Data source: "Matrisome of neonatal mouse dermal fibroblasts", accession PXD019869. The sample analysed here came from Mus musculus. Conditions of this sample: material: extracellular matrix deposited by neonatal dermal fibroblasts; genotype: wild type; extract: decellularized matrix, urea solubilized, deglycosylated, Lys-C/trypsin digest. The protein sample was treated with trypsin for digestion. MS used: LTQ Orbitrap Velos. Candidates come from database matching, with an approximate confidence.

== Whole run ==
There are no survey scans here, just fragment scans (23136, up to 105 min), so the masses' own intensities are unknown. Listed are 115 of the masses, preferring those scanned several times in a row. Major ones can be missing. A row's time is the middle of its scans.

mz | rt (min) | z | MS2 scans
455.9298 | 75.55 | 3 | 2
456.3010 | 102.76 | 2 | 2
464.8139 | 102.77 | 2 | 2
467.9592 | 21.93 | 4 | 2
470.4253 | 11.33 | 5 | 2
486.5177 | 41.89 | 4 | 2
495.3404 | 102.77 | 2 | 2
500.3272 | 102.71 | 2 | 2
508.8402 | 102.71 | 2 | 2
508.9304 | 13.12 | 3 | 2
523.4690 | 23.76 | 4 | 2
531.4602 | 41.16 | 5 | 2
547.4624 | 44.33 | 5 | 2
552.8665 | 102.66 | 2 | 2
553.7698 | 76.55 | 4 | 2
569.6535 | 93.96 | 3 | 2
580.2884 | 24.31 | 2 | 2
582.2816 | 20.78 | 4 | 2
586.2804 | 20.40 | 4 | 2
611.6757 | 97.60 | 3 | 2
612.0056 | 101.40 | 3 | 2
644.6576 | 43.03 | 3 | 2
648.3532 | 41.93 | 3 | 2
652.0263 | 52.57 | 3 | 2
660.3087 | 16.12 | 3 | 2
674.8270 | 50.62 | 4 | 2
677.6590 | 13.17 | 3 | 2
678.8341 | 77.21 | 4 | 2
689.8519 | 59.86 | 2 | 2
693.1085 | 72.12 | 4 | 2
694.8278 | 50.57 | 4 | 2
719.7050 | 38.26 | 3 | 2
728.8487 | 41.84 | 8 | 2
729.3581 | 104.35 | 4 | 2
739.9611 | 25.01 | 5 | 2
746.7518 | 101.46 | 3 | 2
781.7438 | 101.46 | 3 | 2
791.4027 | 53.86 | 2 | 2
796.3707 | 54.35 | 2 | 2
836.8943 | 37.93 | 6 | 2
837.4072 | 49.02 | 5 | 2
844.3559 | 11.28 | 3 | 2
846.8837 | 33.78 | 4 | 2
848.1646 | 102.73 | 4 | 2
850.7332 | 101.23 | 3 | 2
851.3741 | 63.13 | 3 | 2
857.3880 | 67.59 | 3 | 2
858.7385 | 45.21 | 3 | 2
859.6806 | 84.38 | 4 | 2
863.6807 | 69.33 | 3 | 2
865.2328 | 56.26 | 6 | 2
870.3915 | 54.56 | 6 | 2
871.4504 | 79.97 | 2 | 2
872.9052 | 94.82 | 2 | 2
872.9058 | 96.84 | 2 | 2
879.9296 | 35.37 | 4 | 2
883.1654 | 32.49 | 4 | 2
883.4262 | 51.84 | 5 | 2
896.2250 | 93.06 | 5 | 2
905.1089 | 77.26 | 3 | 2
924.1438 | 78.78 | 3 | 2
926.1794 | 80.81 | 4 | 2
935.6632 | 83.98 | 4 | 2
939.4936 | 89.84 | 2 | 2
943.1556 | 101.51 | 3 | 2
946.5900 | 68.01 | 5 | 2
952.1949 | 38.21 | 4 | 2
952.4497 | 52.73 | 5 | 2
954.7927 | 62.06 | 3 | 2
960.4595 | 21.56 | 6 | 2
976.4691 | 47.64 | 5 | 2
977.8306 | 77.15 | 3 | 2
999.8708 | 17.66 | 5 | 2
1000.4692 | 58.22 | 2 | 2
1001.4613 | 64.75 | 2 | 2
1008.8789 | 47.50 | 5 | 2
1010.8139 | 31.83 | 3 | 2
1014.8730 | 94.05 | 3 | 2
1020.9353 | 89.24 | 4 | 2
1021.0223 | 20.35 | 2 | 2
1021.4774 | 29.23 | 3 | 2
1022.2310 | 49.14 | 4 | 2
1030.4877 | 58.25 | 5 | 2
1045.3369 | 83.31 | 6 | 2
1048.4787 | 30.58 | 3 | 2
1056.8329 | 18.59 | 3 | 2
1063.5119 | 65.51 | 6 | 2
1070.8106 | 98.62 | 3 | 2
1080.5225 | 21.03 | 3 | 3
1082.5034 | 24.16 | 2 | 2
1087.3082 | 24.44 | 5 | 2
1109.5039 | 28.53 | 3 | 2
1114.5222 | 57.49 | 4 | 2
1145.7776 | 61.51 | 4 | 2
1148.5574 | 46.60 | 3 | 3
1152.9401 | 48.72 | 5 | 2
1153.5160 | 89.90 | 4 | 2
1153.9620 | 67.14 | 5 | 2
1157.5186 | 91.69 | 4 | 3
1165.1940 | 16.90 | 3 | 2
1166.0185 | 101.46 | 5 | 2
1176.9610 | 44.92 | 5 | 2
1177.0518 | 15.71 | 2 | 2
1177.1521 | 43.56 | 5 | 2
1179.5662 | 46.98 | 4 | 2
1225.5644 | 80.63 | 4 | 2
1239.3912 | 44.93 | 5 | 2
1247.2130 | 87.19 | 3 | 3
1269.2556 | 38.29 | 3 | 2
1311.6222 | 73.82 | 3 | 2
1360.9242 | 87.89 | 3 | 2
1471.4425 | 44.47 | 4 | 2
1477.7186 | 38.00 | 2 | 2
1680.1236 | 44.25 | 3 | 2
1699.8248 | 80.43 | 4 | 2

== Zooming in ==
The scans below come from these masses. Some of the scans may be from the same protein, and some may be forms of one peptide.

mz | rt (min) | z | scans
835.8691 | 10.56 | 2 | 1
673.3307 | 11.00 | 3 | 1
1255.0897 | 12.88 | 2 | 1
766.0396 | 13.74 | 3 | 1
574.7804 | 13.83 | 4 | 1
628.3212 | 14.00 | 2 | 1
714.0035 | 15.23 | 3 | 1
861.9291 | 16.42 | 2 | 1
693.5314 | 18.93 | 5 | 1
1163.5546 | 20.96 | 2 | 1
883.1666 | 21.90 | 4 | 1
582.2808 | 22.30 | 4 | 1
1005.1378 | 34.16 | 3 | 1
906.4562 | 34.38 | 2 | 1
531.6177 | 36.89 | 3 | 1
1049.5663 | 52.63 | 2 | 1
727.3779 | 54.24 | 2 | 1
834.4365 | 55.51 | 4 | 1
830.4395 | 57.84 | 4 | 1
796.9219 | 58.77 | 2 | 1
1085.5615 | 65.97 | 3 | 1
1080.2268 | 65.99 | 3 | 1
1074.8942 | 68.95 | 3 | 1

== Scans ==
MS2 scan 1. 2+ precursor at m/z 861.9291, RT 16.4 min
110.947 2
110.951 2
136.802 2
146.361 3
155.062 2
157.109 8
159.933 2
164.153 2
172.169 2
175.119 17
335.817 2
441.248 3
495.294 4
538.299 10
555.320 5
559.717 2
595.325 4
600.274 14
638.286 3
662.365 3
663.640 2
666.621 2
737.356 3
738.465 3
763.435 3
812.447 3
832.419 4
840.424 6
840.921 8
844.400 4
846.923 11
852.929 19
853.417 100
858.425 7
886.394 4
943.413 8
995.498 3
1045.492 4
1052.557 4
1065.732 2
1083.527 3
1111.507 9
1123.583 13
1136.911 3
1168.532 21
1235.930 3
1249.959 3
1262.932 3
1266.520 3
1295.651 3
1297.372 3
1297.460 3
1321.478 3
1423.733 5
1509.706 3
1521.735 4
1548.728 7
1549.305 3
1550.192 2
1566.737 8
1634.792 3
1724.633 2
Peak labels:
  175.12 y1 +R
  555.32 y5
  1052.56 y12
  1123.58 y13 +A
  1509.71 y17
  1566.74 y18 +G
  600.27 b6
  886.39 b10
  943.41 b11 +G
  1111.51 b13 +PA
  1168.53 b14 +G
  1548.73 b18
  157.11 y1-H2O
  441.25 y4-NH3
  538.30 y5-NH3
  595.33 y6-NH3
  852.93 precursor-H2O++
  853.42 precursor-NH3++
Top hit: RGSP(+15.99)GEAGSAGPAGPP(+15.99)GLR
Certainty: medium
Other contenders: none found
From: Collagen alpha-2(I) chain (Col1a2, Q01149), if the peptide is right

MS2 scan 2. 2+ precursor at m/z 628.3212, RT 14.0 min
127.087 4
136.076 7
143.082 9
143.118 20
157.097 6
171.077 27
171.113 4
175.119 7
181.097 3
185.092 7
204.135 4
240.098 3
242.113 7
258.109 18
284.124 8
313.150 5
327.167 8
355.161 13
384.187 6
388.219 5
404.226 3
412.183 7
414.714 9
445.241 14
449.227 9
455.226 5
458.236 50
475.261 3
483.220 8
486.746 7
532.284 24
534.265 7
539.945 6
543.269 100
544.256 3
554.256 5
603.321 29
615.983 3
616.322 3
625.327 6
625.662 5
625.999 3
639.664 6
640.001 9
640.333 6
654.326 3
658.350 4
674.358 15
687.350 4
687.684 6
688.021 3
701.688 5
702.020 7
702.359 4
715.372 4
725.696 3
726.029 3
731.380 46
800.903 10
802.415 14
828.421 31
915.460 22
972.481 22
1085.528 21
Peak labels:
  175.12 y1 +R
  404.23 y4 +TGA
  475.26 y5 +A
  532.28 y6 +G
  603.32 y7 +A
  674.36 y8 +A
  731.38 y9 +G
  802.42 y10 +A
  915.46 y11 +P(+15.99)
  458.24 y11++
  972.48 y12 +G
  486.75 y12++
  1085.53 y13 +P(+15.99)
  543.27 y13++
  171.11 b2 +GI
  449.23 y11-H2O++
  534.27 y13-H2O++
  143.12 a2
  143.08 int(AA)
  157.10 int(P(+15.99)A-CO)
  171.08 int(P(+15.99)G)
  185.09 int(P(+15.99)A)
  242.11 int(GP(+15.99)A)
  284.12 int(P(+15.99)GP(+15.99))
  313.15 int(P(+15.99)AGA)
  355.16 int(P(+15.99)GP(+15.99)A)
  384.19 int(P(+15.99)AGAA)
  412.18 int(P(+15.99)GP(+15.99)AG)
  483.22 int(P(+15.99)GP(+15.99)AGA)
Top hit: GIP(+15.99)GP(+15.99)AGAAGATGAR
Certainty: fairly high
Other contenders: none found
From: Collagen alpha-2(I) chain (Col1a2, Q01149)

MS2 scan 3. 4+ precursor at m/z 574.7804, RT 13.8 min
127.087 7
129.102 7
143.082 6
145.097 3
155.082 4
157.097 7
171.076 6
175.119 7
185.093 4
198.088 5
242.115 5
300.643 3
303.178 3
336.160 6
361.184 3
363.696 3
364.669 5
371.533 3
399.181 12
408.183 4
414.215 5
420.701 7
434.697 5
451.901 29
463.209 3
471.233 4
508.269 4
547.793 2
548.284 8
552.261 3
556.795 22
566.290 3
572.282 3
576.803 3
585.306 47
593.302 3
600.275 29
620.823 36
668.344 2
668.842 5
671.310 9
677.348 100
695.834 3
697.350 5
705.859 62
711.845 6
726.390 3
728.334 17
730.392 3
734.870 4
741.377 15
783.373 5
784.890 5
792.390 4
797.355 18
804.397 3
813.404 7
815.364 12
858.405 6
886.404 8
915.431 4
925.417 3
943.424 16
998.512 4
Peak labels:
  175.12 y1 +R
  508.27 y10++
  556.80 y11++ +P
  371.53 y11+++
  585.31 y12++ +G
  620.82 y13++ +A
  677.35 y14++ +P(+15.99)
  451.90 y14+++
  705.86 y15++ +G
  741.38 y16++ +A
  784.89 y17++ +S
  813.40 y18++ +G
  566.29 y19+++ +A
  414.22 b4
  471.23 b5 +G
  600.28 b6 +E
  300.64 b6++
  671.31 b7 +A
  336.16 b7++
  728.33 b8 +G
  364.67 b8++
  815.36 b9 +S
  408.18 b9++
  886.40 b10 +A
  943.42 b11 +G
  998.51 y10-NH3
  547.79 y11-H2O++
  548.28 y11-NH3++
  668.34 y14-H2O++
  668.84 y14-NH3++
  697.35 y15-NH3++
  804.40 y18-H2O++
  797.36 b9-H2O
  399.18 b9-H2O++
  434.70 b10-H2O++
  925.42 b11-H2O
  463.21 b11-H2O++
  572.28 a6
  858.41 a10
  915.43 a11
  127.09 int(GP-CO)
  143.08 int(P(+15.99)G-CO)
  155.08 int(GP)
  157.10 int(P(+15.99)A-CO)
  171.08 int(P(+15.99)G)
  185.09 int(P(+15.99)A)
  242.12 int(AGP(+15.99))
Top hit: RGSP(+15.99)GEAGSAGP(+15.99)AGPP(+15.99)GLRGSP(+15.99)GSR
Certainty: medium
Other contenders: none found
From: Collagen alpha-2(I) chain (Col1a2, Q01149), if the peptide is right

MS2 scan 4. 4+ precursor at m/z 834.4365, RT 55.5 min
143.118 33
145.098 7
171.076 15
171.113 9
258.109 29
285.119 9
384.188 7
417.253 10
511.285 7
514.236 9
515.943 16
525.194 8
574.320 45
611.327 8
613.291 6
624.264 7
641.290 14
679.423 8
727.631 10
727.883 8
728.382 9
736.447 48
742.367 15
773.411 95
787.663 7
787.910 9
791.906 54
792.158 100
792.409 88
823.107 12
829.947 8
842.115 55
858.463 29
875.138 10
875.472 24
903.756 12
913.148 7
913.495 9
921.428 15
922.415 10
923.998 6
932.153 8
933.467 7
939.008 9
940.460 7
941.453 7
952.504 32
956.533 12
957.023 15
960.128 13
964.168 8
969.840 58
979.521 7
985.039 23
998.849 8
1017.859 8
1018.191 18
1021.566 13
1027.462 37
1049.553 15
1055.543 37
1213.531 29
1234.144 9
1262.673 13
Peak labels:
  574.32 y12++
  1262.67 y13 +D
  773.41 y16++ +P(+15.99)GI
  515.94 y16+++
  829.95 y17++ +L
  858.46 y18++ +G
  956.53 y20++ +PV
  985.04 y21++ +G
  1049.55 y22++ +E
  1234.14 y26++
  823.11 y26+++
  842.12 y27+++ +G
  875.14 y28+++ +V
  913.15 y29+++ +N
  932.15 y30+++ +G
  969.84 y31+++ +P(+15.99)
  998.85 y32+++ +S
  1017.86 y33+++ +G
  1055.54 y34+++ +P(+15.99)
  791.91 y34++++
  171.11 b2 +GL
  143.12 a2
  258.11 int(P(+15.99)GS)
  285.12 int(P(+15.99)GN)
  384.19 int(P(+15.99)GNV)
  792.16 y34++++ isotope
  792.41 y34++++ 2nd isotope
  875.47 y28+++ isotope
  1018.19 y33+++ isotope
Top hit: GLP(+15.99)GSP(+15.99)GNVGPSGKEGPVGLP(+15.99)GIDGRP(+15.99)GPIGPAGPR
Certainty: very low
Other contenders: none found
From: Collagen alpha-2(I) chain (Col1a2, Q01149), if the peptide is right

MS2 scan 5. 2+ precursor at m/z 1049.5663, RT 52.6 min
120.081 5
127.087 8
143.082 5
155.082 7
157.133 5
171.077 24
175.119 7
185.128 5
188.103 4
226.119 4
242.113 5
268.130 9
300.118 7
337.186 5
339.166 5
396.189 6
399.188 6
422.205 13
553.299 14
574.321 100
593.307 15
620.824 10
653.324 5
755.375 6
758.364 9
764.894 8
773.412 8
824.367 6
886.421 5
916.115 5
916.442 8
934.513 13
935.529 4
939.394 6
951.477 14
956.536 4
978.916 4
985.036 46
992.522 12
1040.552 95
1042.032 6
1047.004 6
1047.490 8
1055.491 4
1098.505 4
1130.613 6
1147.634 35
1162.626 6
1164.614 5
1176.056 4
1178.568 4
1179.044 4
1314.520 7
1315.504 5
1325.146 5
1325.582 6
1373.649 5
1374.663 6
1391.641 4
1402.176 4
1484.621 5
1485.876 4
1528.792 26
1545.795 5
Peak labels:
  175.12 y1 +R
  934.51 y10
  1147.63 y12 +GR
  574.32 y12++
  773.41 y16++
  985.04 y21++
  553.30 b6
  951.48 b10
  1164.61 b12 +GR
  1130.61 y12-NH3
  1528.79 y16-NH3
  764.89 y16-NH3++
  422.21 b5-H2O
  1040.55 precursor-H2O++
  127.09 int(GP-CO)
  143.08 int(P(+15.99)G-CO)
  155.08 int(GP)
  171.08 int(P(+15.99)G)
  226.12 int(GPA)
  268.13 int(P(+15.99)GP)
  399.19 int(P(+15.99)GID)
Top hit: EGPVGLP(+15.99)GIDGRP(+15.99)GPIGPAGPR
Certainty: very low
Other contenders: none found
From: Collagen alpha-2(I) chain (Col1a2, Q01149), if the peptide is right

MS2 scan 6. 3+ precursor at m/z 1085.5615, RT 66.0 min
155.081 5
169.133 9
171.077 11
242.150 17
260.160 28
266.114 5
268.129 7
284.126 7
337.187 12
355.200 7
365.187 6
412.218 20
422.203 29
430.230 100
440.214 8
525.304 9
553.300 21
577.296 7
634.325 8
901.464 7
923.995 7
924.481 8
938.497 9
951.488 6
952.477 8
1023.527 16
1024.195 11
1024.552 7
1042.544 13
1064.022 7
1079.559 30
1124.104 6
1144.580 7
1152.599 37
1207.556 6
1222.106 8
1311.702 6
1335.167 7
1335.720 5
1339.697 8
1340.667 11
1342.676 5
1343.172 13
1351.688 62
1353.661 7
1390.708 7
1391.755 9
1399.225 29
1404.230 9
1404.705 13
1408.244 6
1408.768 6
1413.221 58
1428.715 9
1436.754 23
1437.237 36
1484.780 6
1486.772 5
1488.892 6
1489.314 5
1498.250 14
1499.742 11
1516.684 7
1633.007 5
Peak labels:
  260.16 y2 +P(+15.99)K
  430.23 y4 +P(+15.99)G
  577.30 y5 +F
  634.33 y6 +G
  1428.72 y14
  1124.10 y23++
  1152.60 y24++ +G
  1351.69 y28++
  1408.24 y29++ +L
  1436.75 y30++ +G
  1042.54 y33+++ +GPV
  284.13 b3 +EGP
  440.21 b5 +VG
  553.30 b6 +L
  951.49 b10
  1339.70 b29++
  1413.22 b30++ +F
  1498.25 b32++ +P(+15.99)G
  242.15 y2-H2O
  412.22 y4-H2O
  952.48 y20-NH3++
  1342.68 y28-H2O++
  1343.17 y28-NH3++
  1399.23 y29-H2O++
  266.11 b3-H2O
  365.19 b4-H2O
  422.20 b5-H2O
  1404.23 b30-H2O++
  1404.71 b30-NH3++
  525.30 a6
  1079.56 precursor-H2O+++
  155.08 int(GP)
  171.08 int(P(+15.99)G)
  268.13 int(P(+15.99)GP)
Top hit: EGPVGLP(+15.99)GIDGRP(+15.99)GPIGPAGPRGEAGNIGFP(+15.99)GP(+15.99)K
Certainty: very low
Other contenders: none found
From: Collagen alpha-2(I) chain (Col1a2, Q01149), if the peptide is right

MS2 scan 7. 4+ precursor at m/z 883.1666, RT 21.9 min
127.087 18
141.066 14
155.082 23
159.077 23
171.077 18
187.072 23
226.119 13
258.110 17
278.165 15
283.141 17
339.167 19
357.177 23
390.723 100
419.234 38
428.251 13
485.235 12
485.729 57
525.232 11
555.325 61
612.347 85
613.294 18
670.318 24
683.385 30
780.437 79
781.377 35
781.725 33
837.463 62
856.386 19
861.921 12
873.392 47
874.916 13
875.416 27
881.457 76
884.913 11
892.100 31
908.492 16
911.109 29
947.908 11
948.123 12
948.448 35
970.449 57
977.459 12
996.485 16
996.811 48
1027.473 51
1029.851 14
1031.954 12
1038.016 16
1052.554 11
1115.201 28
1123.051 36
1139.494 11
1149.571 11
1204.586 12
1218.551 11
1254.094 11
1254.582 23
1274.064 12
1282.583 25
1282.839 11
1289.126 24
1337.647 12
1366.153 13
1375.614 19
Peak labels:
  555.33 y5
  278.17 y5++
  612.35 y6 +G
  683.39 y7 +A
  780.44 y8 +P
  390.72 y8++
  837.46 y9 +G
  419.23 y9++
  908.49 y10 +A
  1052.55 y12 +GS
  861.92 y19++
  1289.13 y28++
  1337.65 y29++ +P
  892.10 y29+++
  1366.15 y30++ +G
  911.11 y30+++
  977.46 y32+++ +AQ
  996.49 y33+++ +G
  1115.20 y37+++
  187.07 b2 +GE
  856.39 b10
  1375.61 b31++
  525.23 b6-H2O
  159.08 a2
  127.09 int(GP-CO)
  155.08 int(GP)
  171.08 int(P(+15.99)G)
  226.12 int(AGP)
  258.11 int(P(+15.99)GS)
  283.14 int(QGP)
  339.17 int(AGPP(+15.99))
  357.18 int(P(+15.99)GSV)
  485.24 int(P(+15.99)GSVGA)
  996.81 y33+++ isotope
Top hit: GEP(+15.99)GSVGAQGPP(+15.99)GPSGEEGKRGSP(+15.99)GEAGSAGPAGPP(+15.99)GLR
Certainty: very low
Other contenders: none found
From: Collagen alpha-2(I) chain (Col1a2, Q01149), if the peptide is right

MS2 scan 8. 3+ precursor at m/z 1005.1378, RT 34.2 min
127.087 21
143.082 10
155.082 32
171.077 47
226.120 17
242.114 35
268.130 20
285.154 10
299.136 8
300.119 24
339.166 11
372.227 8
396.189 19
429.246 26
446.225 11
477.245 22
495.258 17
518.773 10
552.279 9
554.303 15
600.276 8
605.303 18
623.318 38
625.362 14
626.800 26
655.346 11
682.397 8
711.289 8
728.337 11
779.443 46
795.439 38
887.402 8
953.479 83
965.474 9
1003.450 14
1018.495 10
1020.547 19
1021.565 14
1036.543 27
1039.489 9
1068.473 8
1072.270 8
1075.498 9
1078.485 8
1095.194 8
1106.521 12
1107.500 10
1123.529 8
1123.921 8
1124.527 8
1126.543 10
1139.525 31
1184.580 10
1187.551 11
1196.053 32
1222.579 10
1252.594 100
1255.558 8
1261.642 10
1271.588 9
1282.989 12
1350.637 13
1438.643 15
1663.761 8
Peak labels: nothing assigned
Top hit: unknown

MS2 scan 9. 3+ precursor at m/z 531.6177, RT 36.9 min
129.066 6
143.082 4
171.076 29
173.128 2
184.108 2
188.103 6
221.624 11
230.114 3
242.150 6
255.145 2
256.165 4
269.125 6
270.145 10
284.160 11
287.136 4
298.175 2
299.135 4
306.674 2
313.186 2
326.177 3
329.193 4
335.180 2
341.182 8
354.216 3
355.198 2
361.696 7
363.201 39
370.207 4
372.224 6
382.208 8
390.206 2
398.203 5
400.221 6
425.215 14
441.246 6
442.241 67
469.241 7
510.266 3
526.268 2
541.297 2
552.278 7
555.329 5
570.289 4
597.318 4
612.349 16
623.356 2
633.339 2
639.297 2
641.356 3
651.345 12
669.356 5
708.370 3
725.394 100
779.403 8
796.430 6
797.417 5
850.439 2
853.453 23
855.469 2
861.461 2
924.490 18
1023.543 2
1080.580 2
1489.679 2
Peak labels:
  329.19 y3 +GPR
  442.24 y4 +P(+15.99)
  221.62 y4++
  555.33 y5 +L
  612.35 y6 +G
  306.67 y6++
  725.39 y7 +P(+15.99)
  363.20 y7++
  796.43 y8 +A
  853.45 y9 +G
  924.49 y10 +A
  1080.58 y12 +GV
  597.32 y13++ +P(+15.99)
  129.07 b2 +GA
  230.11 b3 +T
  287.14 b4 +G
  400.22 b5 +L
  570.29 b7 +P(+15.99)G
  669.36 b8 +V
  797.42 b10 +AG
  255.15 y2-NH3
  425.22 y4-NH3
  708.37 y7-NH3
  390.21 y8-NH3++
  269.13 b4-H2O
  382.21 b5-H2O
  552.28 b7-H2O
  651.35 b8-H2O
  779.40 b10-H2O
  850.44 b11-H2O
  372.22 a5
  143.08 int(P(+15.99)G-CO)
  171.08 int(P(+15.99)G)
  270.15 int(P(+15.99)GV)
  284.16 int(GLP(+15.99))
  299.14 int(GAP(+15.99)G)
  341.18 int(GLP(+15.99)G)
  355.20 int(AP(+15.99)GL)
  398.20 int(P(+15.99)GVAG)
  469.24 int(P(+15.99)GVAGA)
Top hit: GATGLP(+15.99)GVAGAP(+15.99)GLP(+15.99)GPR
Certainty: fairly high
Other contenders: none found
From: Collagen alpha-2(I) chain (Col1a2, Q01149)

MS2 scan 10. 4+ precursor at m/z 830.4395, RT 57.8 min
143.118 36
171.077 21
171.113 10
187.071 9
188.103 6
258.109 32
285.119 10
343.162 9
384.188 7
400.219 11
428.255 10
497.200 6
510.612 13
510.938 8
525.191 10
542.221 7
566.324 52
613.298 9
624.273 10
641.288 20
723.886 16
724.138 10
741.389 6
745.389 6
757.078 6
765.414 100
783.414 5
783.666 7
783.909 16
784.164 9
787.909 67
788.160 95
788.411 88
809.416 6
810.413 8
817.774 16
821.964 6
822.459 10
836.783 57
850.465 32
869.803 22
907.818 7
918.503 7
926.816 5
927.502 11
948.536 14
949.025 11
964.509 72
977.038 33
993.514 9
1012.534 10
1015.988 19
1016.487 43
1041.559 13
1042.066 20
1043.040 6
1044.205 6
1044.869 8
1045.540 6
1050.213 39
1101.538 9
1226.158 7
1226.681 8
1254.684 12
Peak labels:
  566.32 y12++
  765.41 y16++
  510.61 y16+++
  821.96 y17++ +L
  850.47 y18++ +G
  948.54 y20++ +PV
  977.04 y21++ +G
  1041.56 y22++ +E
  1226.16 y26++
  817.77 y26+++
  1254.68 y27++ +G
  836.78 y27+++
  869.80 y28+++ +V
  907.82 y29+++ +N
  926.82 y30+++ +G
  964.51 y31+++ +P(+15.99)
  993.51 y32+++ +S
  1012.53 y33+++ +G
  1050.21 y34+++ +P(+15.99)
  787.91 y34++++
  171.11 b2 +GL
  810.41 b18++
  143.12 a2
  171.08 int(P(+15.99)G)
  187.07 int(EG)
  258.11 int(P(+15.99)GS)
  285.12 int(P(+15.99)GN)
  343.16 int(GIDG)
  384.19 int(P(+15.99)GNV)
  542.22 int(P(+15.99)GSP(+15.99)GN)
  788.16 y34++++ isotope
  788.41 y34++++ 2nd isotope
  822.46 y17++ isotope
  1042.07 y22++ isotope
Top hit: GLP(+15.99)GSP(+15.99)GNVGPSGKEGPVGLP(+15.99)GIDGRPGPIGPAGPR
Certainty: very low
Other contenders: none found
From: Collagen alpha-2(I) chain (Col1a2, Q01149), if the peptide is right

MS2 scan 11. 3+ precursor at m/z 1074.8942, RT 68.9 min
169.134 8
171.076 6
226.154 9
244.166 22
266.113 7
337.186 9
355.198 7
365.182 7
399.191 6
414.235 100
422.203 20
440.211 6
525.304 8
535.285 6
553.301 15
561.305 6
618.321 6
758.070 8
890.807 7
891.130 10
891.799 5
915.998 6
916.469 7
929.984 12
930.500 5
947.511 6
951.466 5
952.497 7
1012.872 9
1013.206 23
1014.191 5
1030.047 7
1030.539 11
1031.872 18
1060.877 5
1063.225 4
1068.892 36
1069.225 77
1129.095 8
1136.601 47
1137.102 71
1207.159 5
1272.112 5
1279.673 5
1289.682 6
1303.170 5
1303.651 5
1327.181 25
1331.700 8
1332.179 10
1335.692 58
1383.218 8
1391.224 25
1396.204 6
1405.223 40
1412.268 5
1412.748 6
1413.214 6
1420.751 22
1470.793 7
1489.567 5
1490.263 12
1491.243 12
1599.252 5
Peak labels:
  244.17 y2 +PK
  414.24 y4 +P(+15.99)G
  561.31 y5 +F
  618.32 y6 +G
  1412.75 y14
  1030.05 y22++
  1136.60 y24++ +GR
  1335.69 y28++
  1420.75 y30++ +GL
  1012.87 y32+++ +PV
  440.21 b5
  553.30 b6 +L
  951.47 b10
  1303.17 b28++
  1331.70 b29++ +G
  1405.22 b30++ +F
  1490.26 b32++ +P(+15.99)G
  226.15 y2-H2O
  1327.18 y28-NH3++
  1383.22 y29-H2O++
  266.11 b3-H2O
  365.18 b4-H2O
  422.20 b5-H2O
  535.29 b6-H2O
  1396.20 b30-H2O++
  525.30 a6
  1068.89 precursor-H2O+++
  1069.23 precursor-NH3+++
  171.08 int(P(+15.99)G)
  399.19 int(P(+15.99)GID)
  1013.21 y32+++ isotope
  1137.10 y24++ isotope
Top hit: EGPVGLP(+15.99)GIDGRPGPIGPAGPRGEAGNIGFP(+15.99)GPK
Certainty: very low
Other contenders: none found
From: Collagen alpha-2(I) chain (Col1a2, Q01149), if the peptide is right

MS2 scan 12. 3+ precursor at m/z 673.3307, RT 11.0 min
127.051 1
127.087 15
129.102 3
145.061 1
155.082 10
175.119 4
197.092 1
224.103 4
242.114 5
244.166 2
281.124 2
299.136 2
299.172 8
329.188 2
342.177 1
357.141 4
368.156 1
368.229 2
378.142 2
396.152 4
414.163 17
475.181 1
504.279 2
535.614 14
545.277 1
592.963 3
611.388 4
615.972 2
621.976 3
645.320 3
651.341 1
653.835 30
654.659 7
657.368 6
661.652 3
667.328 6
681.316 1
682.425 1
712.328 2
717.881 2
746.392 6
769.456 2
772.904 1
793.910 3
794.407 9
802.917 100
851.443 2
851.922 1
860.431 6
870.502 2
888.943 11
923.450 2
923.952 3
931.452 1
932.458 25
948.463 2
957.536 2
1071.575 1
Peak labels:
  175.12 y1 +R
  657.37 y7
  329.19 y7++
  851.44 y9 +GH
  504.28 y10++ +R
  653.84 y13++ +P(+15.99)GE
  717.88 y14++ +K
  746.39 y15++ +G
  802.92 y16++ +P(+15.99)
  860.43 y17++ +D
  888.94 y18++ +G
  592.96 y18+++
  932.46 y19++ +S
  621.98 y19+++
  155.08 b2 +GP
  242.11 b3 +S
  299.14 b4 +G
  414.16 b5 +D
  712.33 b8 +P(+15.99)GK
  681.32 b14++
  645.32 y13-NH3++
  793.91 y16-H2O++
  794.41 y16-NH3++
  851.92 y17-NH3++
  923.45 y19-H2O++
  923.95 y19-NH3++
  224.10 b3-H2O
  281.12 b4-H2O
  396.15 b5-H2O
  127.09 a2
  667.33 precursor-H2O+++
  127.05 int(SG-H2O)
  145.06 int(SG)
  299.17 int(P(+15.99)GK)
  357.14 int(PSGD)
Top hit: GPSGDP(+15.99)GKP(+15.99)GERGHP(+15.99)GLAGAR
Certainty: medium
Other contenders: none found
From: Collagen alpha-2(I) chain (Col1a2, Q01149), if the peptide is right

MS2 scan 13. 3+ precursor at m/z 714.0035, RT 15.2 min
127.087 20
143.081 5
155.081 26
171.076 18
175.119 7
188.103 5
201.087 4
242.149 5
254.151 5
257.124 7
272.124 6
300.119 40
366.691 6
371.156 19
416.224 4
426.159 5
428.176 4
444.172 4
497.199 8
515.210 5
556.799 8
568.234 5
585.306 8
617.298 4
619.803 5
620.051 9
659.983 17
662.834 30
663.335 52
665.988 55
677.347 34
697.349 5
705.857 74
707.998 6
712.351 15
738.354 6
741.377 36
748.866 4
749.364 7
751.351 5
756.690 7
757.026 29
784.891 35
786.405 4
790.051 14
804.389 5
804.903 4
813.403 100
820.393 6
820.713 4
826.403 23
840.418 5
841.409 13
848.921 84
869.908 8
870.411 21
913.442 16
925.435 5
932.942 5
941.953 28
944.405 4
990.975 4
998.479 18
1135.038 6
Peak labels:
  175.12 y1 +R
  366.69 y7++
  556.80 y11++
  585.31 y12++ +G
  677.35 y14++ +P(+15.99)A
  705.86 y15++ +G
  741.38 y16++ +A
  784.89 y17++ +S
  813.40 y18++ +G
  848.92 y19++ +A
  913.44 y20++ +E
  941.95 y21++ +G
  998.48 y22++ +P(+15.99)
  665.99 y22+++
  444.17 b5
  515.21 b6 +A
  697.35 y15-NH3++
  932.94 y21-H2O++
  426.16 b5-H2O
  497.20 b6-H2O
  708.00 precursor-H2O+++
  127.09 int(GP-CO)
  143.08 int(P(+15.99)G-CO)
  155.08 int(GP)
  171.08 int(P(+15.99)G)
  201.09 int(SP(+15.99))
  300.12 int(P(+15.99)GE)
  371.16 int(P(+15.99)GEA)
  428.18 int(P(+15.99)GEAG)
Top hit: GSP(+15.99)GEAGSAGP(+15.99)AGPP(+15.99)GLRGSP(+15.99)GSR
Certainty: low
Other contenders: GSP(+15.99)GEAGSAGP(+15.99)AGP(+15.99)P(+15.99)GLRGSPGSR, very low
The site of the modification is ambiguous.
From: Collagen alpha-2(I) chain (Col1a2, Q01149), if the peptide is right

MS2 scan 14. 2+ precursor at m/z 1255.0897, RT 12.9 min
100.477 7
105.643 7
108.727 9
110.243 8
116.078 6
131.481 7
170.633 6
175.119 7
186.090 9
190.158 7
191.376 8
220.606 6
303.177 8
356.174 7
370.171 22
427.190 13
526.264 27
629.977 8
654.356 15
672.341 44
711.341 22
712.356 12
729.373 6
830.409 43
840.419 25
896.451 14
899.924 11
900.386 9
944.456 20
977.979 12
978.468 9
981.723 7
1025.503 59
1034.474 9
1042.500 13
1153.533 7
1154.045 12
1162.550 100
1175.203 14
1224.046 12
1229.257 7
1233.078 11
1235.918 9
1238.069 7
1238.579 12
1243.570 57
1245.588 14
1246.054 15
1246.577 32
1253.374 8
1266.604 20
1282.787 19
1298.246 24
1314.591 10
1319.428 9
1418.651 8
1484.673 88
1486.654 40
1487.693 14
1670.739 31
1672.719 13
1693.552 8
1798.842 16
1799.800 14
Peak labels:
  175.12 y1 +R
  303.18 y3 +GA
  672.34 y7
  830.41 y9 +GT
  944.46 y10 +N
  1243.57 y13 +P(+15.99)GE
  1314.59 y14 +A
  1484.67 y16 +P(+15.99)G
  1670.74 y18 +GE
  1798.84 y19 +K
  899.92 y19++
  977.98 y21++ +GV
  1162.55 y25++
  186.09 b2 +GQ
  427.19 b5 +P(+15.99)GA
  711.34 b8 +QGV
  896.45 b10 +KG
  1025.50 b11 +E
  1266.60 b14 +P(+15.99)GA
  1153.53 y25-H2O++
  1154.05 y25-NH3++
  1418.65 b16-H2O
  1246.58 precursor-NH3++
  370.17 int(QP(+15.99)GA)
  526.26 int(P(+15.99)GAQGV)
Top hit: GQP(+15.99)GAQGVKGEP(+15.99)GAP(+15.99)GENGTP(+15.99)GQAGAR
Certainty: medium
Other contenders: none found
From: Collagen alpha-2(I) chain (Col1a2, Q01149), if the peptide is right

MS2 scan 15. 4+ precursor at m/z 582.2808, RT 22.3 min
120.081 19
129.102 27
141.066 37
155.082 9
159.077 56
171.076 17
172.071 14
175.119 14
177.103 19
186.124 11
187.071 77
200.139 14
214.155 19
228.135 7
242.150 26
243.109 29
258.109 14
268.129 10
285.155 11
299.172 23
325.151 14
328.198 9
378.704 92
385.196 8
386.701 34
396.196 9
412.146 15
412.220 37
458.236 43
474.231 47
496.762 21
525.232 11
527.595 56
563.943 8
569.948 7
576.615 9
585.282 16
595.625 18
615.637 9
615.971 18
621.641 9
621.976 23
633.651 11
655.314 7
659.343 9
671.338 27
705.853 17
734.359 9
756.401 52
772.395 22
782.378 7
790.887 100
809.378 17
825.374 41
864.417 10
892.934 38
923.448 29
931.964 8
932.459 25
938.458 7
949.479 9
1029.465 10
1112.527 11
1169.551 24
Peak labels:
  175.12 y1 +R
  474.23 y4 +P(+15.99)GE
  659.34 y6 +GK
  756.40 y7 +P
  378.70 y7++
  1112.53 y11
  1169.55 y12 +G
  585.28 y12++
  705.85 y14++ +P(+15.99)K
  734.36 y15++ +G
  790.89 y16++ +P(+15.99)
  527.60 y16+++
  864.42 y17++ +F
  576.62 y17+++
  892.93 y18++ +G
  595.63 y18+++
  949.48 y19++ +I
  671.34 y20+++ +N
  187.07 b2 +GE
  258.11 b3 +A
  1029.47 b11
  782.38 y16-NH3++
  412.15 b5-NH3
  525.23 b6-NH3
  825.37 b18-H2O++
  159.08 a2
  155.08 int(GP)
  171.08 int(P(+15.99)G)
  172.07 int(GN)
  186.12 int(KG)
  200.14 int(NI-CO)
  214.16 int(P(+15.99)K-CO)
  228.14 int(NI)
  242.15 int(P(+15.99)K)
  243.11 int(AGN)
  285.16 int(GNI)
  299.17 int(GP(+15.99)K)
  412.22 int(P(+15.99)GP(+15.99)K)
  120.08 Imm-F
Top hit: GEAGNIGFP(+15.99)GP(+15.99)KGPSGDPGKP(+15.99)GER
Certainty: low
Other contenders: GEAGNIGFP(+15.99)GP(+15.99)KGPSGDP(+15.99)GKPGER, very low
The site of the modification is ambiguous.
From: Collagen alpha-2(I) chain (Col1a2, Q01149), if the peptide is right

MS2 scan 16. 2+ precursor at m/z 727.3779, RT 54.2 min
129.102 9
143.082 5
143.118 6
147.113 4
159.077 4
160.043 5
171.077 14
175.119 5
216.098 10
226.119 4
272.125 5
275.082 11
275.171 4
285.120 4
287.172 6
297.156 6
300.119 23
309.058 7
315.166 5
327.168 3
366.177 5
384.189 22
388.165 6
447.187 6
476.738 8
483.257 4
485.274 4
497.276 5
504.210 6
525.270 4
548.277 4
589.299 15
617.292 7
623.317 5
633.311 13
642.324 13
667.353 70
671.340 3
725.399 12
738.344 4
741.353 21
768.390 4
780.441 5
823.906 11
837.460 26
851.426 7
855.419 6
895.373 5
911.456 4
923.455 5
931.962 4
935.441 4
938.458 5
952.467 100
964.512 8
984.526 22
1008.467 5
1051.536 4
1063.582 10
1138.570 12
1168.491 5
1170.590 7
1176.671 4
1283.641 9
Peak labels:
  175.12 y1 +R
  667.35 y7
  780.44 y8 +L
  837.46 y9 +G
  984.53 y10 +F
  1170.59 y12 +GE
  1283.64 y13 +P(+15.99)
  642.32 y13++
  617.29 b6
  143.12 a2
  589.30 a6
  226.12 int(GPA)
  300.12 int(P(+15.99)GE)
  447.19 int(P(+15.99)GEF)
  504.21 int(P(+15.99)GEFG)
Top hit: GLP(+15.99)GEFGLP(+15.99)GPAGPR
Certainty: medium
Other contenders: none found
From: Collagen alpha-2(I) chain (Col1a2, Q01149), if the peptide is right

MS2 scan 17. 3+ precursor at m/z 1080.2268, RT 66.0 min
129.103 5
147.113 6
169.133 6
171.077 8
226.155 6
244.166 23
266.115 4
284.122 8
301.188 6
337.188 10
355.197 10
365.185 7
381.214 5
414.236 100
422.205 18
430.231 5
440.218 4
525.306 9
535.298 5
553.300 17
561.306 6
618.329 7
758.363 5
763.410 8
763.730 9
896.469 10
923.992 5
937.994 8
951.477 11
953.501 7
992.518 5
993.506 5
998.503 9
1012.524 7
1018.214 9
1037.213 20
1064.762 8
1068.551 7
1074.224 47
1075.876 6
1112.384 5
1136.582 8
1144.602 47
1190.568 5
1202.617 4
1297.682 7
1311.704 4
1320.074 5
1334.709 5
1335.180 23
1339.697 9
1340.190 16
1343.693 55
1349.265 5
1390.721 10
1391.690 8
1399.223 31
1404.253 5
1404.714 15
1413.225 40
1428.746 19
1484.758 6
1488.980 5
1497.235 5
Peak labels:
  147.11 y1 +K
  244.17 y2 +P
  301.19 y3 +G
  414.24 y4 +P(+15.99)
  561.31 y5 +F
  618.33 y6 +G
  1144.60 y24++
  1343.69 y28++
  1428.75 y30++ +GL
  1018.21 y32+++ +PV
  1037.21 y33+++ +G
  284.12 b3 +EGP
  440.22 b5 +VG
  553.30 b6 +L
  951.48 b10
  1339.70 b29++
  1413.23 b30++ +F
  129.10 y1-H2O
  226.16 y2-H2O
  1335.18 y28-NH3++
  266.12 b3-H2O
  365.19 b4-H2O
  422.21 b5-H2O
  953.50 b21-H2O++
  1404.71 b30-NH3++
  525.31 a6
  1074.22 precursor-H2O+++
  171.08 int(P(+15.99)G)
  381.21 int(P(+15.99)GPI)
  1340.19 b29++ isotope
Top hit: EGPVGLP(+15.99)GIDGRP(+15.99)GPIGPAGPRGEAGNIGFP(+15.99)GPK
Certainty: very low
Other contenders: none found
From: Collagen alpha-2(I) chain (Col1a2, Q01149), if the peptide is right

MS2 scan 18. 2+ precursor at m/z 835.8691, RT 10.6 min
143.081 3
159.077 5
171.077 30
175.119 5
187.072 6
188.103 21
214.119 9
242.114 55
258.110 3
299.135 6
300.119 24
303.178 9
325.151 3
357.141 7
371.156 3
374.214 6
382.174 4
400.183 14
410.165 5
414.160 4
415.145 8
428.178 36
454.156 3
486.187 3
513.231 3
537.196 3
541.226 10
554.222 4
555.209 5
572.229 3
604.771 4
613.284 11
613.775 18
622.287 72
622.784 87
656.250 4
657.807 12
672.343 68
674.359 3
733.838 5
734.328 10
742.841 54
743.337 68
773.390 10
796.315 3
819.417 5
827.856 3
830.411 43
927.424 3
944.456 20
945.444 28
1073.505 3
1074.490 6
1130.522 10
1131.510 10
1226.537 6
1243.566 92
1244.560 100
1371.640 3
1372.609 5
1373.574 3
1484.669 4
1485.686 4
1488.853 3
Peak labels:
  175.12 y1 +R
  303.18 y3 +GA
  374.21 y4 +A
  672.34 y7 +P(+15.99)GQ
  773.39 y8 +T
  830.41 y9 +G
  944.46 y10 +N
  1073.51 y11 +E
  1130.52 y12 +G
  1243.57 y13 +P(+15.99)
  622.29 y13++
  657.81 y14++ +A
  1484.67 y16 +P(+15.99)G
  742.84 y16++
  187.07 b2 +GE
  300.12 b3 +P(+15.99)
  357.14 b4 +G
  428.18 b5 +A
  541.23 b6 +P(+15.99)
  927.42 y10-NH3
  1226.54 y13-NH3
  613.28 y13-H2O++
  613.78 y13-NH3++
  733.84 y16-H2O++
  734.33 y16-NH3++
  410.17 b5-H2O
  159.08 a2
  400.18 a5
  513.23 a6
  143.08 int(P(+15.99)G-CO)
  171.08 int(P(+15.99)G)
  242.11 int(P(+15.99)GA)
  299.14 int(P(+15.99)GQ)
  371.16 int(EP(+15.99)GA)
  414.16 int(P(+15.99)GEN)
  572.23 int(P(+15.99)GENGT)
  622.78 y13++ isotope
  743.34 y16++ isotope
  1244.56 y13 isotope
Top hit: GEP(+15.99)GAP(+15.99)GENGTP(+15.99)GQAGAR
Certainty: medium
Other contenders: none found
From: Collagen alpha-2(I) chain (Col1a2, Q01149), if the peptide is right

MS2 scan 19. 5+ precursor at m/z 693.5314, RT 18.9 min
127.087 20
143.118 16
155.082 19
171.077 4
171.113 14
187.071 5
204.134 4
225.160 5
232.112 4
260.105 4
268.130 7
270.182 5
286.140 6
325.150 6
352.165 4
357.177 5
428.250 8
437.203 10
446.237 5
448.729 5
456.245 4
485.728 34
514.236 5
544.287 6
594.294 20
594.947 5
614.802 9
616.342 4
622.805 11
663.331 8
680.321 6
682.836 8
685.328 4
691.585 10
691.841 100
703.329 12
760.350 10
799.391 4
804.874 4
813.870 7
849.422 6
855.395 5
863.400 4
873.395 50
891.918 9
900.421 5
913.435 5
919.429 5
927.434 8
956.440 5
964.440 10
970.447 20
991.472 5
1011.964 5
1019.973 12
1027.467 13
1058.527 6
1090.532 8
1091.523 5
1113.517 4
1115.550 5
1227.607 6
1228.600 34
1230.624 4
Peak labels:
  204.13 y2 +GK
  703.33 y7
  352.17 y7++
  760.35 y8 +G
  873.40 y9 +P(+15.99)
  437.20 y9++
  970.45 y10 +P
  485.73 y10++
  1027.47 y11 +G
  514.24 y11++
  691.84 y15++
  171.11 b2 +GL
  270.18 b3 +V
  456.25 b5 +GE
  855.40 y9-H2O
  682.84 y15-H2O++
  143.12 a2
  428.25 a5
  127.09 int(GP-CO)
  155.08 int(GP)
  171.08 int(P(+15.99)G)
  187.07 int(GE)
  268.13 int(P(+15.99)GP)
  286.14 int(VGE)
  325.15 int(GPP(+15.99)G)
  357.18 int(P(+15.99)GSV)
Top hit: GLVGEP(+15.99)GPAGSKGESGNKGEP(+15.99)GSVGAQGPP(+15.99)GPSGEEGK
Certainty: very low
Other contenders: none found
From: Collagen alpha-2(I) chain (Col1a2, Q01149), if the peptide is right

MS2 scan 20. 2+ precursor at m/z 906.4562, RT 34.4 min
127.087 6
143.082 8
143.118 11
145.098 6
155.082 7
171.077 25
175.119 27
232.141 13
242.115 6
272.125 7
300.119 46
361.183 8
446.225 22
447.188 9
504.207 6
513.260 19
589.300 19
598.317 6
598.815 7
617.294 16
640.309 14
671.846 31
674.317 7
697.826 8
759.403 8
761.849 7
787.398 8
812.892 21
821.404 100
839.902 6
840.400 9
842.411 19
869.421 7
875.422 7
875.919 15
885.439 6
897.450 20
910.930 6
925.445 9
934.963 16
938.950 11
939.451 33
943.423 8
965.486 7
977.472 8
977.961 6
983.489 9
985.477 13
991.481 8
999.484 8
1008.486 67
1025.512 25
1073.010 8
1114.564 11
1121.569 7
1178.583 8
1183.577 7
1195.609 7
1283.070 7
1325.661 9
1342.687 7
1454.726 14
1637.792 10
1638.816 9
Peak labels:
  175.12 y1 +R
  361.18 y3 +GE
  1025.51 y10
  513.26 y10++
  1195.61 y12 +GL
  598.32 y12++
  1342.69 y13 +F
  671.85 y13++
  821.40 y16++ +P(+15.99)GE
  617.29 b6
  674.32 b7 +G
  787.40 b8 +L
  1637.79 b17
  1008.49 y10-NH3
  1121.57 y11-NH3
  1178.58 y12-NH3
  1325.66 y13-NH3
  812.89 y16-NH3++
  939.45 b10-H2O
  143.12 a2
  589.30 a6
  759.40 a8
  897.45 precursor-H2O++
  127.09 int(GP-CO)
  143.08 int(P(+15.99)G-CO)
  155.08 int(GP)
  171.08 int(P(+15.99)G)
  242.12 int(AGP(+15.99))
  300.12 int(P(+15.99)GE)
  447.19 int(P(+15.99)GEF)
  504.21 int(P(+15.99)GEFG)
  598.82 y12++ isotope
Top hit: GLP(+15.99)GEFGLP(+15.99)GPAGP(+15.99)RGER
Certainty: very low
Other contenders: GLP(+15.99)GEFGLP(+15.99)GP(+15.99)AGPRGER, very low
The site of the modification is ambiguous.
From: Collagen alpha-2(I) chain (Col1a2, Q01149), if the peptide is right

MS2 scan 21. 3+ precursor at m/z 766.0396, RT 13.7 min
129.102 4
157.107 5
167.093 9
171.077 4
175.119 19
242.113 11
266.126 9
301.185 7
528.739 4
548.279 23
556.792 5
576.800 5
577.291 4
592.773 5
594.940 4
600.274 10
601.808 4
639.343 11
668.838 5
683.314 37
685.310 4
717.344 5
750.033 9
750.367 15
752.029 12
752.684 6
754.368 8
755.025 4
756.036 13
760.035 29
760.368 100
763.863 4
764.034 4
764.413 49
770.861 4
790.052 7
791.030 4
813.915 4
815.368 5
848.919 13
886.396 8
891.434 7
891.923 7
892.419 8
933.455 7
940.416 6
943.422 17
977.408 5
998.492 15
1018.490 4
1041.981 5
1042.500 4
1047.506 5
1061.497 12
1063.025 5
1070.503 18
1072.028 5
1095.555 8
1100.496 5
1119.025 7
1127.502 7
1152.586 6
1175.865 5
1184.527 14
Peak labels:
  175.12 y1 +R
  556.79 y11++
  848.92 y19++
  1041.98 y23++
  1070.50 y24++ +G
  600.27 b6
  815.37 b9 +AGS
  886.40 b10 +A
  943.42 b11 +G
  528.74 b12++ +P(+15.99)
  1127.50 b13 +A
  1184.53 b14 +G
  592.77 b14++
  1061.50 b24++
  157.11 y1-H2O
  1095.56 y11-NH3
  548.28 y11-NH3++
  1152.59 y12-NH3
  668.84 y14-NH3++
  760.04 precursor-H2O+++
  760.37 precursor-NH3+++
  171.08 int(P(+15.99)G)
  242.11 int(AGP(+15.99))
Top hit: RGSP(+15.99)GEAGSAGP(+15.99)AGPP(+15.99)GLRGSP(+15.99)GSR
Certainty: very low
Other contenders: none found
From: Collagen alpha-2(I) chain (Col1a2, Q01149), if the peptide is right

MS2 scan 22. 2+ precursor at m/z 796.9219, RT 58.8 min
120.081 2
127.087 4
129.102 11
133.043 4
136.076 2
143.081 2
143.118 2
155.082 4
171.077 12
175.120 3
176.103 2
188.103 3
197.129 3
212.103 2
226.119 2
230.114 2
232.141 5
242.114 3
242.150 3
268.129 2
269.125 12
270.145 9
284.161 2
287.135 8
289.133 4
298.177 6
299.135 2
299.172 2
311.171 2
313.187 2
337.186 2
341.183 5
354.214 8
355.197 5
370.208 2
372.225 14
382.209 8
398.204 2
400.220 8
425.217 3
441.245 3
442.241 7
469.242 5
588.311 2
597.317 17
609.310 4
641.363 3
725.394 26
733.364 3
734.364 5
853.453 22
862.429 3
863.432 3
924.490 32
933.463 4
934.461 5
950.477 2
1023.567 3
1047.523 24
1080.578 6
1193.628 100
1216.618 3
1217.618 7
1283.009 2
Same neutral mass as scan 9, at another charge, but 22 min later. The peaks in common include that scan's b4, b5, y4, y7, y9, y10, y12 and y13++.
Peak labels:
  175.12 y1 +R
  442.24 y4 +P(+15.99)GP
  725.39 y7 +P(+15.99)GL
  853.45 y9 +GA
  924.49 y10 +A
  1023.57 y11 +V
  1080.58 y12 +G
  1193.63 y13 +P(+15.99)
  597.32 y13++
  230.11 b3 +GAT
  287.14 b4 +G
  400.22 b5 +L
  425.22 y4-NH3
  212.10 b3-H2O
  269.13 b4-H2O
  382.21 b5-H2O
  372.23 a5
  127.09 int(GP-CO)
  143.08 int(P(+15.99)G-CO)
  155.08 int(GP)
  171.08 int(P(+15.99)G)
  242.11 int(GAP(+15.99))
  268.13 int(P(+15.99)GP)
  270.15 int(P(+15.99)GV)
  284.16 int(GLP(+15.99))
  299.14 int(GAP(+15.99)G)
  299.17 int(VAGA)
  341.18 int(GLP(+15.99)G)
  355.20 int(AP(+15.99)GL)
  398.20 int(P(+15.99)GVAG)
  469.24 int(P(+15.99)GVAGA)
Top hit: GATGLP(+15.99)GVAGAP(+15.99)GLP(+15.99)GPR
Certainty: medium
Other contenders: none found
From: Collagen alpha-2(I) chain (Col1a2, Q01149), if the peptide is right

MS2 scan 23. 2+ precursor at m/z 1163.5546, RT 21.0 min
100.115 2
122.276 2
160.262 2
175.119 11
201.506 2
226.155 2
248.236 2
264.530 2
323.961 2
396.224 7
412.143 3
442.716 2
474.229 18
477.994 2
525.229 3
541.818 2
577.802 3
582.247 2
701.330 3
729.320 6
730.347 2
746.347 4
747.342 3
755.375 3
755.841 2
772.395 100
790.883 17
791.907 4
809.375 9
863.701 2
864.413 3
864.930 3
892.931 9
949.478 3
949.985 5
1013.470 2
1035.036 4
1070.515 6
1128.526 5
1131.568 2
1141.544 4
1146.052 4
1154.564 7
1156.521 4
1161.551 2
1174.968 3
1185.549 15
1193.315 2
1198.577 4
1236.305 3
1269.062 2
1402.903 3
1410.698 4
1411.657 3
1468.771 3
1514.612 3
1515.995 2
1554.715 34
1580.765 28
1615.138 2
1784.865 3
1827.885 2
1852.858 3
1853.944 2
Peak labels:
  175.12 y1 +R
  474.23 y4 +P(+15.99)GE
  772.40 y7 +P(+15.99)GK
  1128.53 y11
  1185.55 y12 +G
  1410.70 y14 +PK
  1580.77 y16 +P(+15.99)G
  790.88 y16++
  864.41 y17++ +F
  1784.87 y18 +G
  892.93 y18++
  949.48 y19++ +I
  1070.52 y22++ +AGN
  746.35 b8
  1013.47 b11 +P(+15.99)GP
  1198.58 b13 +KG
  1554.72 b17
  1852.86 b20 +P(+15.99)GK
  755.38 y7-NH3
  412.14 b5-NH3
  525.23 b6-NH3
  582.25 b7-NH3
  729.32 b8-NH3
  1154.56 precursor-H2O++
  226.16 int(PK)
  396.22 int(P(+15.99)GPK)
  949.99 y19++ isotope
Top hit: GEAGNIGFP(+15.99)GPKGPSGDP(+15.99)GKP(+15.99)GER
Certainty: medium
Other contenders: none found
From: Collagen alpha-2(I) chain (Col1a2, Q01149), if the peptide is right

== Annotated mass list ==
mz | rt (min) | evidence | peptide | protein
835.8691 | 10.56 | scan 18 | GEP(+15.99)GAP(+15.99)GENGTP(+15.99)GQAGAR (uncertain) | Col1a2, if the peptide is right
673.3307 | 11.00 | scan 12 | GPSGDP(+15.99)GKP(+15.99)GERGHP(+15.99)GLAGAR (uncertain) | Col1a2, if the peptide is right
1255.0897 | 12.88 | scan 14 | GQP(+15.99)GAQGVKGEP(+15.99)GAP(+15.99)GENGTP(+15.99)GQAGAR (uncertain) | Col1a2, if the peptide is right
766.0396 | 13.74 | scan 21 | RGSP(+15.99)GEAGSAGP(+15.99)AGPP(+15.99)GLRGSP(+15.99)GSR (only a guess) | Col1a2, if the peptide is right
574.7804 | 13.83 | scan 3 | RGSP(+15.99)GEAGSAGP(+15.99)AGPP(+15.99)GLRGSP(+15.99)GSR (uncertain) | Col1a2, if the peptide is right
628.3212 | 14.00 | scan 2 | GIP(+15.99)GP(+15.99)AGAAGATGAR | Col1a2
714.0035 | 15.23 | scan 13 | GSP(+15.99)GEAGSAGP(+15.99)AGPP(+15.99)GLRGSP(+15.99)GSR (uncertain) | Col1a2, if the peptide is right
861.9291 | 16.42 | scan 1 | RGSP(+15.99)GEAGSAGPAGPP(+15.99)GLR (uncertain) | Col1a2, if the peptide is right
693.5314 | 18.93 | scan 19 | GLVGEP(+15.99)GPAGSKGESGNKGEP(+15.99)GSVGAQGPP(+15.99)GPSGEEGK (only a guess) | Col1a2, if the peptide is right
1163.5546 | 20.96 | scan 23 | GEAGNIGFP(+15.99)GPKGPSGDP(+15.99)GKP(+15.99)GER (uncertain) | Col1a2, if the peptide is right
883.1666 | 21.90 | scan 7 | GEP(+15.99)GSVGAQGPP(+15.99)GPSGEEGKRGSP(+15.99)GEAGSAGPAGPP(+15.99)GLR (only a guess) | Col1a2, if the peptide is right
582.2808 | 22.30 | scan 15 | GEAGNIGFP(+15.99)GP(+15.99)KGPSGDPGKP(+15.99)GER (uncertain) | Col1a2, if the peptide is right
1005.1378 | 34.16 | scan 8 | unknown | -
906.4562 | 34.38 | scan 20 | GLP(+15.99)GEFGLP(+15.99)GPAGP(+15.99)RGER (only a guess) | Col1a2, if the peptide is right
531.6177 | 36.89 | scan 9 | GATGLP(+15.99)GVAGAP(+15.99)GLP(+15.99)GPR | Col1a2
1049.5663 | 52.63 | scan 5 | EGPVGLP(+15.99)GIDGRP(+15.99)GPIGPAGPR (only a guess) | Col1a2, if the peptide is right
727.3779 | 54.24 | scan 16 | GLP(+15.99)GEFGLP(+15.99)GPAGPR (uncertain) | Col1a2, if the peptide is right
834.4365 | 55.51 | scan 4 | GLP(+15.99)GSP(+15.99)GNVGPSGKEGPVGLP(+15.99)GIDGRP(+15.99)GPIGPAGPR (only a guess) | Col1a2, if the peptide is right
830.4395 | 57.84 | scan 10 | GLP(+15.99)GSP(+15.99)GNVGPSGKEGPVGLP(+15.99)GIDGRPGPIGPAGPR (only a guess) | Col1a2, if the peptide is right
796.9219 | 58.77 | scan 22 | GATGLP(+15.99)GVAGAP(+15.99)GLP(+15.99)GPR (uncertain) | Col1a2, if the peptide is right
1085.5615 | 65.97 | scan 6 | EGPVGLP(+15.99)GIDGRP(+15.99)GPIGPAGPRGEAGNIGFP(+15.99)GP(+15.99)K (only a guess) | Col1a2, if the peptide is right
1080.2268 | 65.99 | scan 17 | EGPVGLP(+15.99)GIDGRP(+15.99)GPIGPAGPRGEAGNIGFP(+15.99)GPK (only a guess) | Col1a2, if the peptide is right
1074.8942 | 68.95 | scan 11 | EGPVGLP(+15.99)GIDGRPGPIGPAGPRGEAGNIGFP(+15.99)GPK (only a guess) | Col1a2, if the peptide is right

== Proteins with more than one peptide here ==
- Scans 2 and 9: 2 peptides of Collagen alpha-2(I) chain (Col1a2, Q01149). These scans cover residues 316-348 of its 1372 residues. Scans 1, 3, 4, 5, 6, 7, 10, 11, 12, 13, 14, 15, 16, 17, 18, 19, 20, 21, 22 and 23 may belong here too.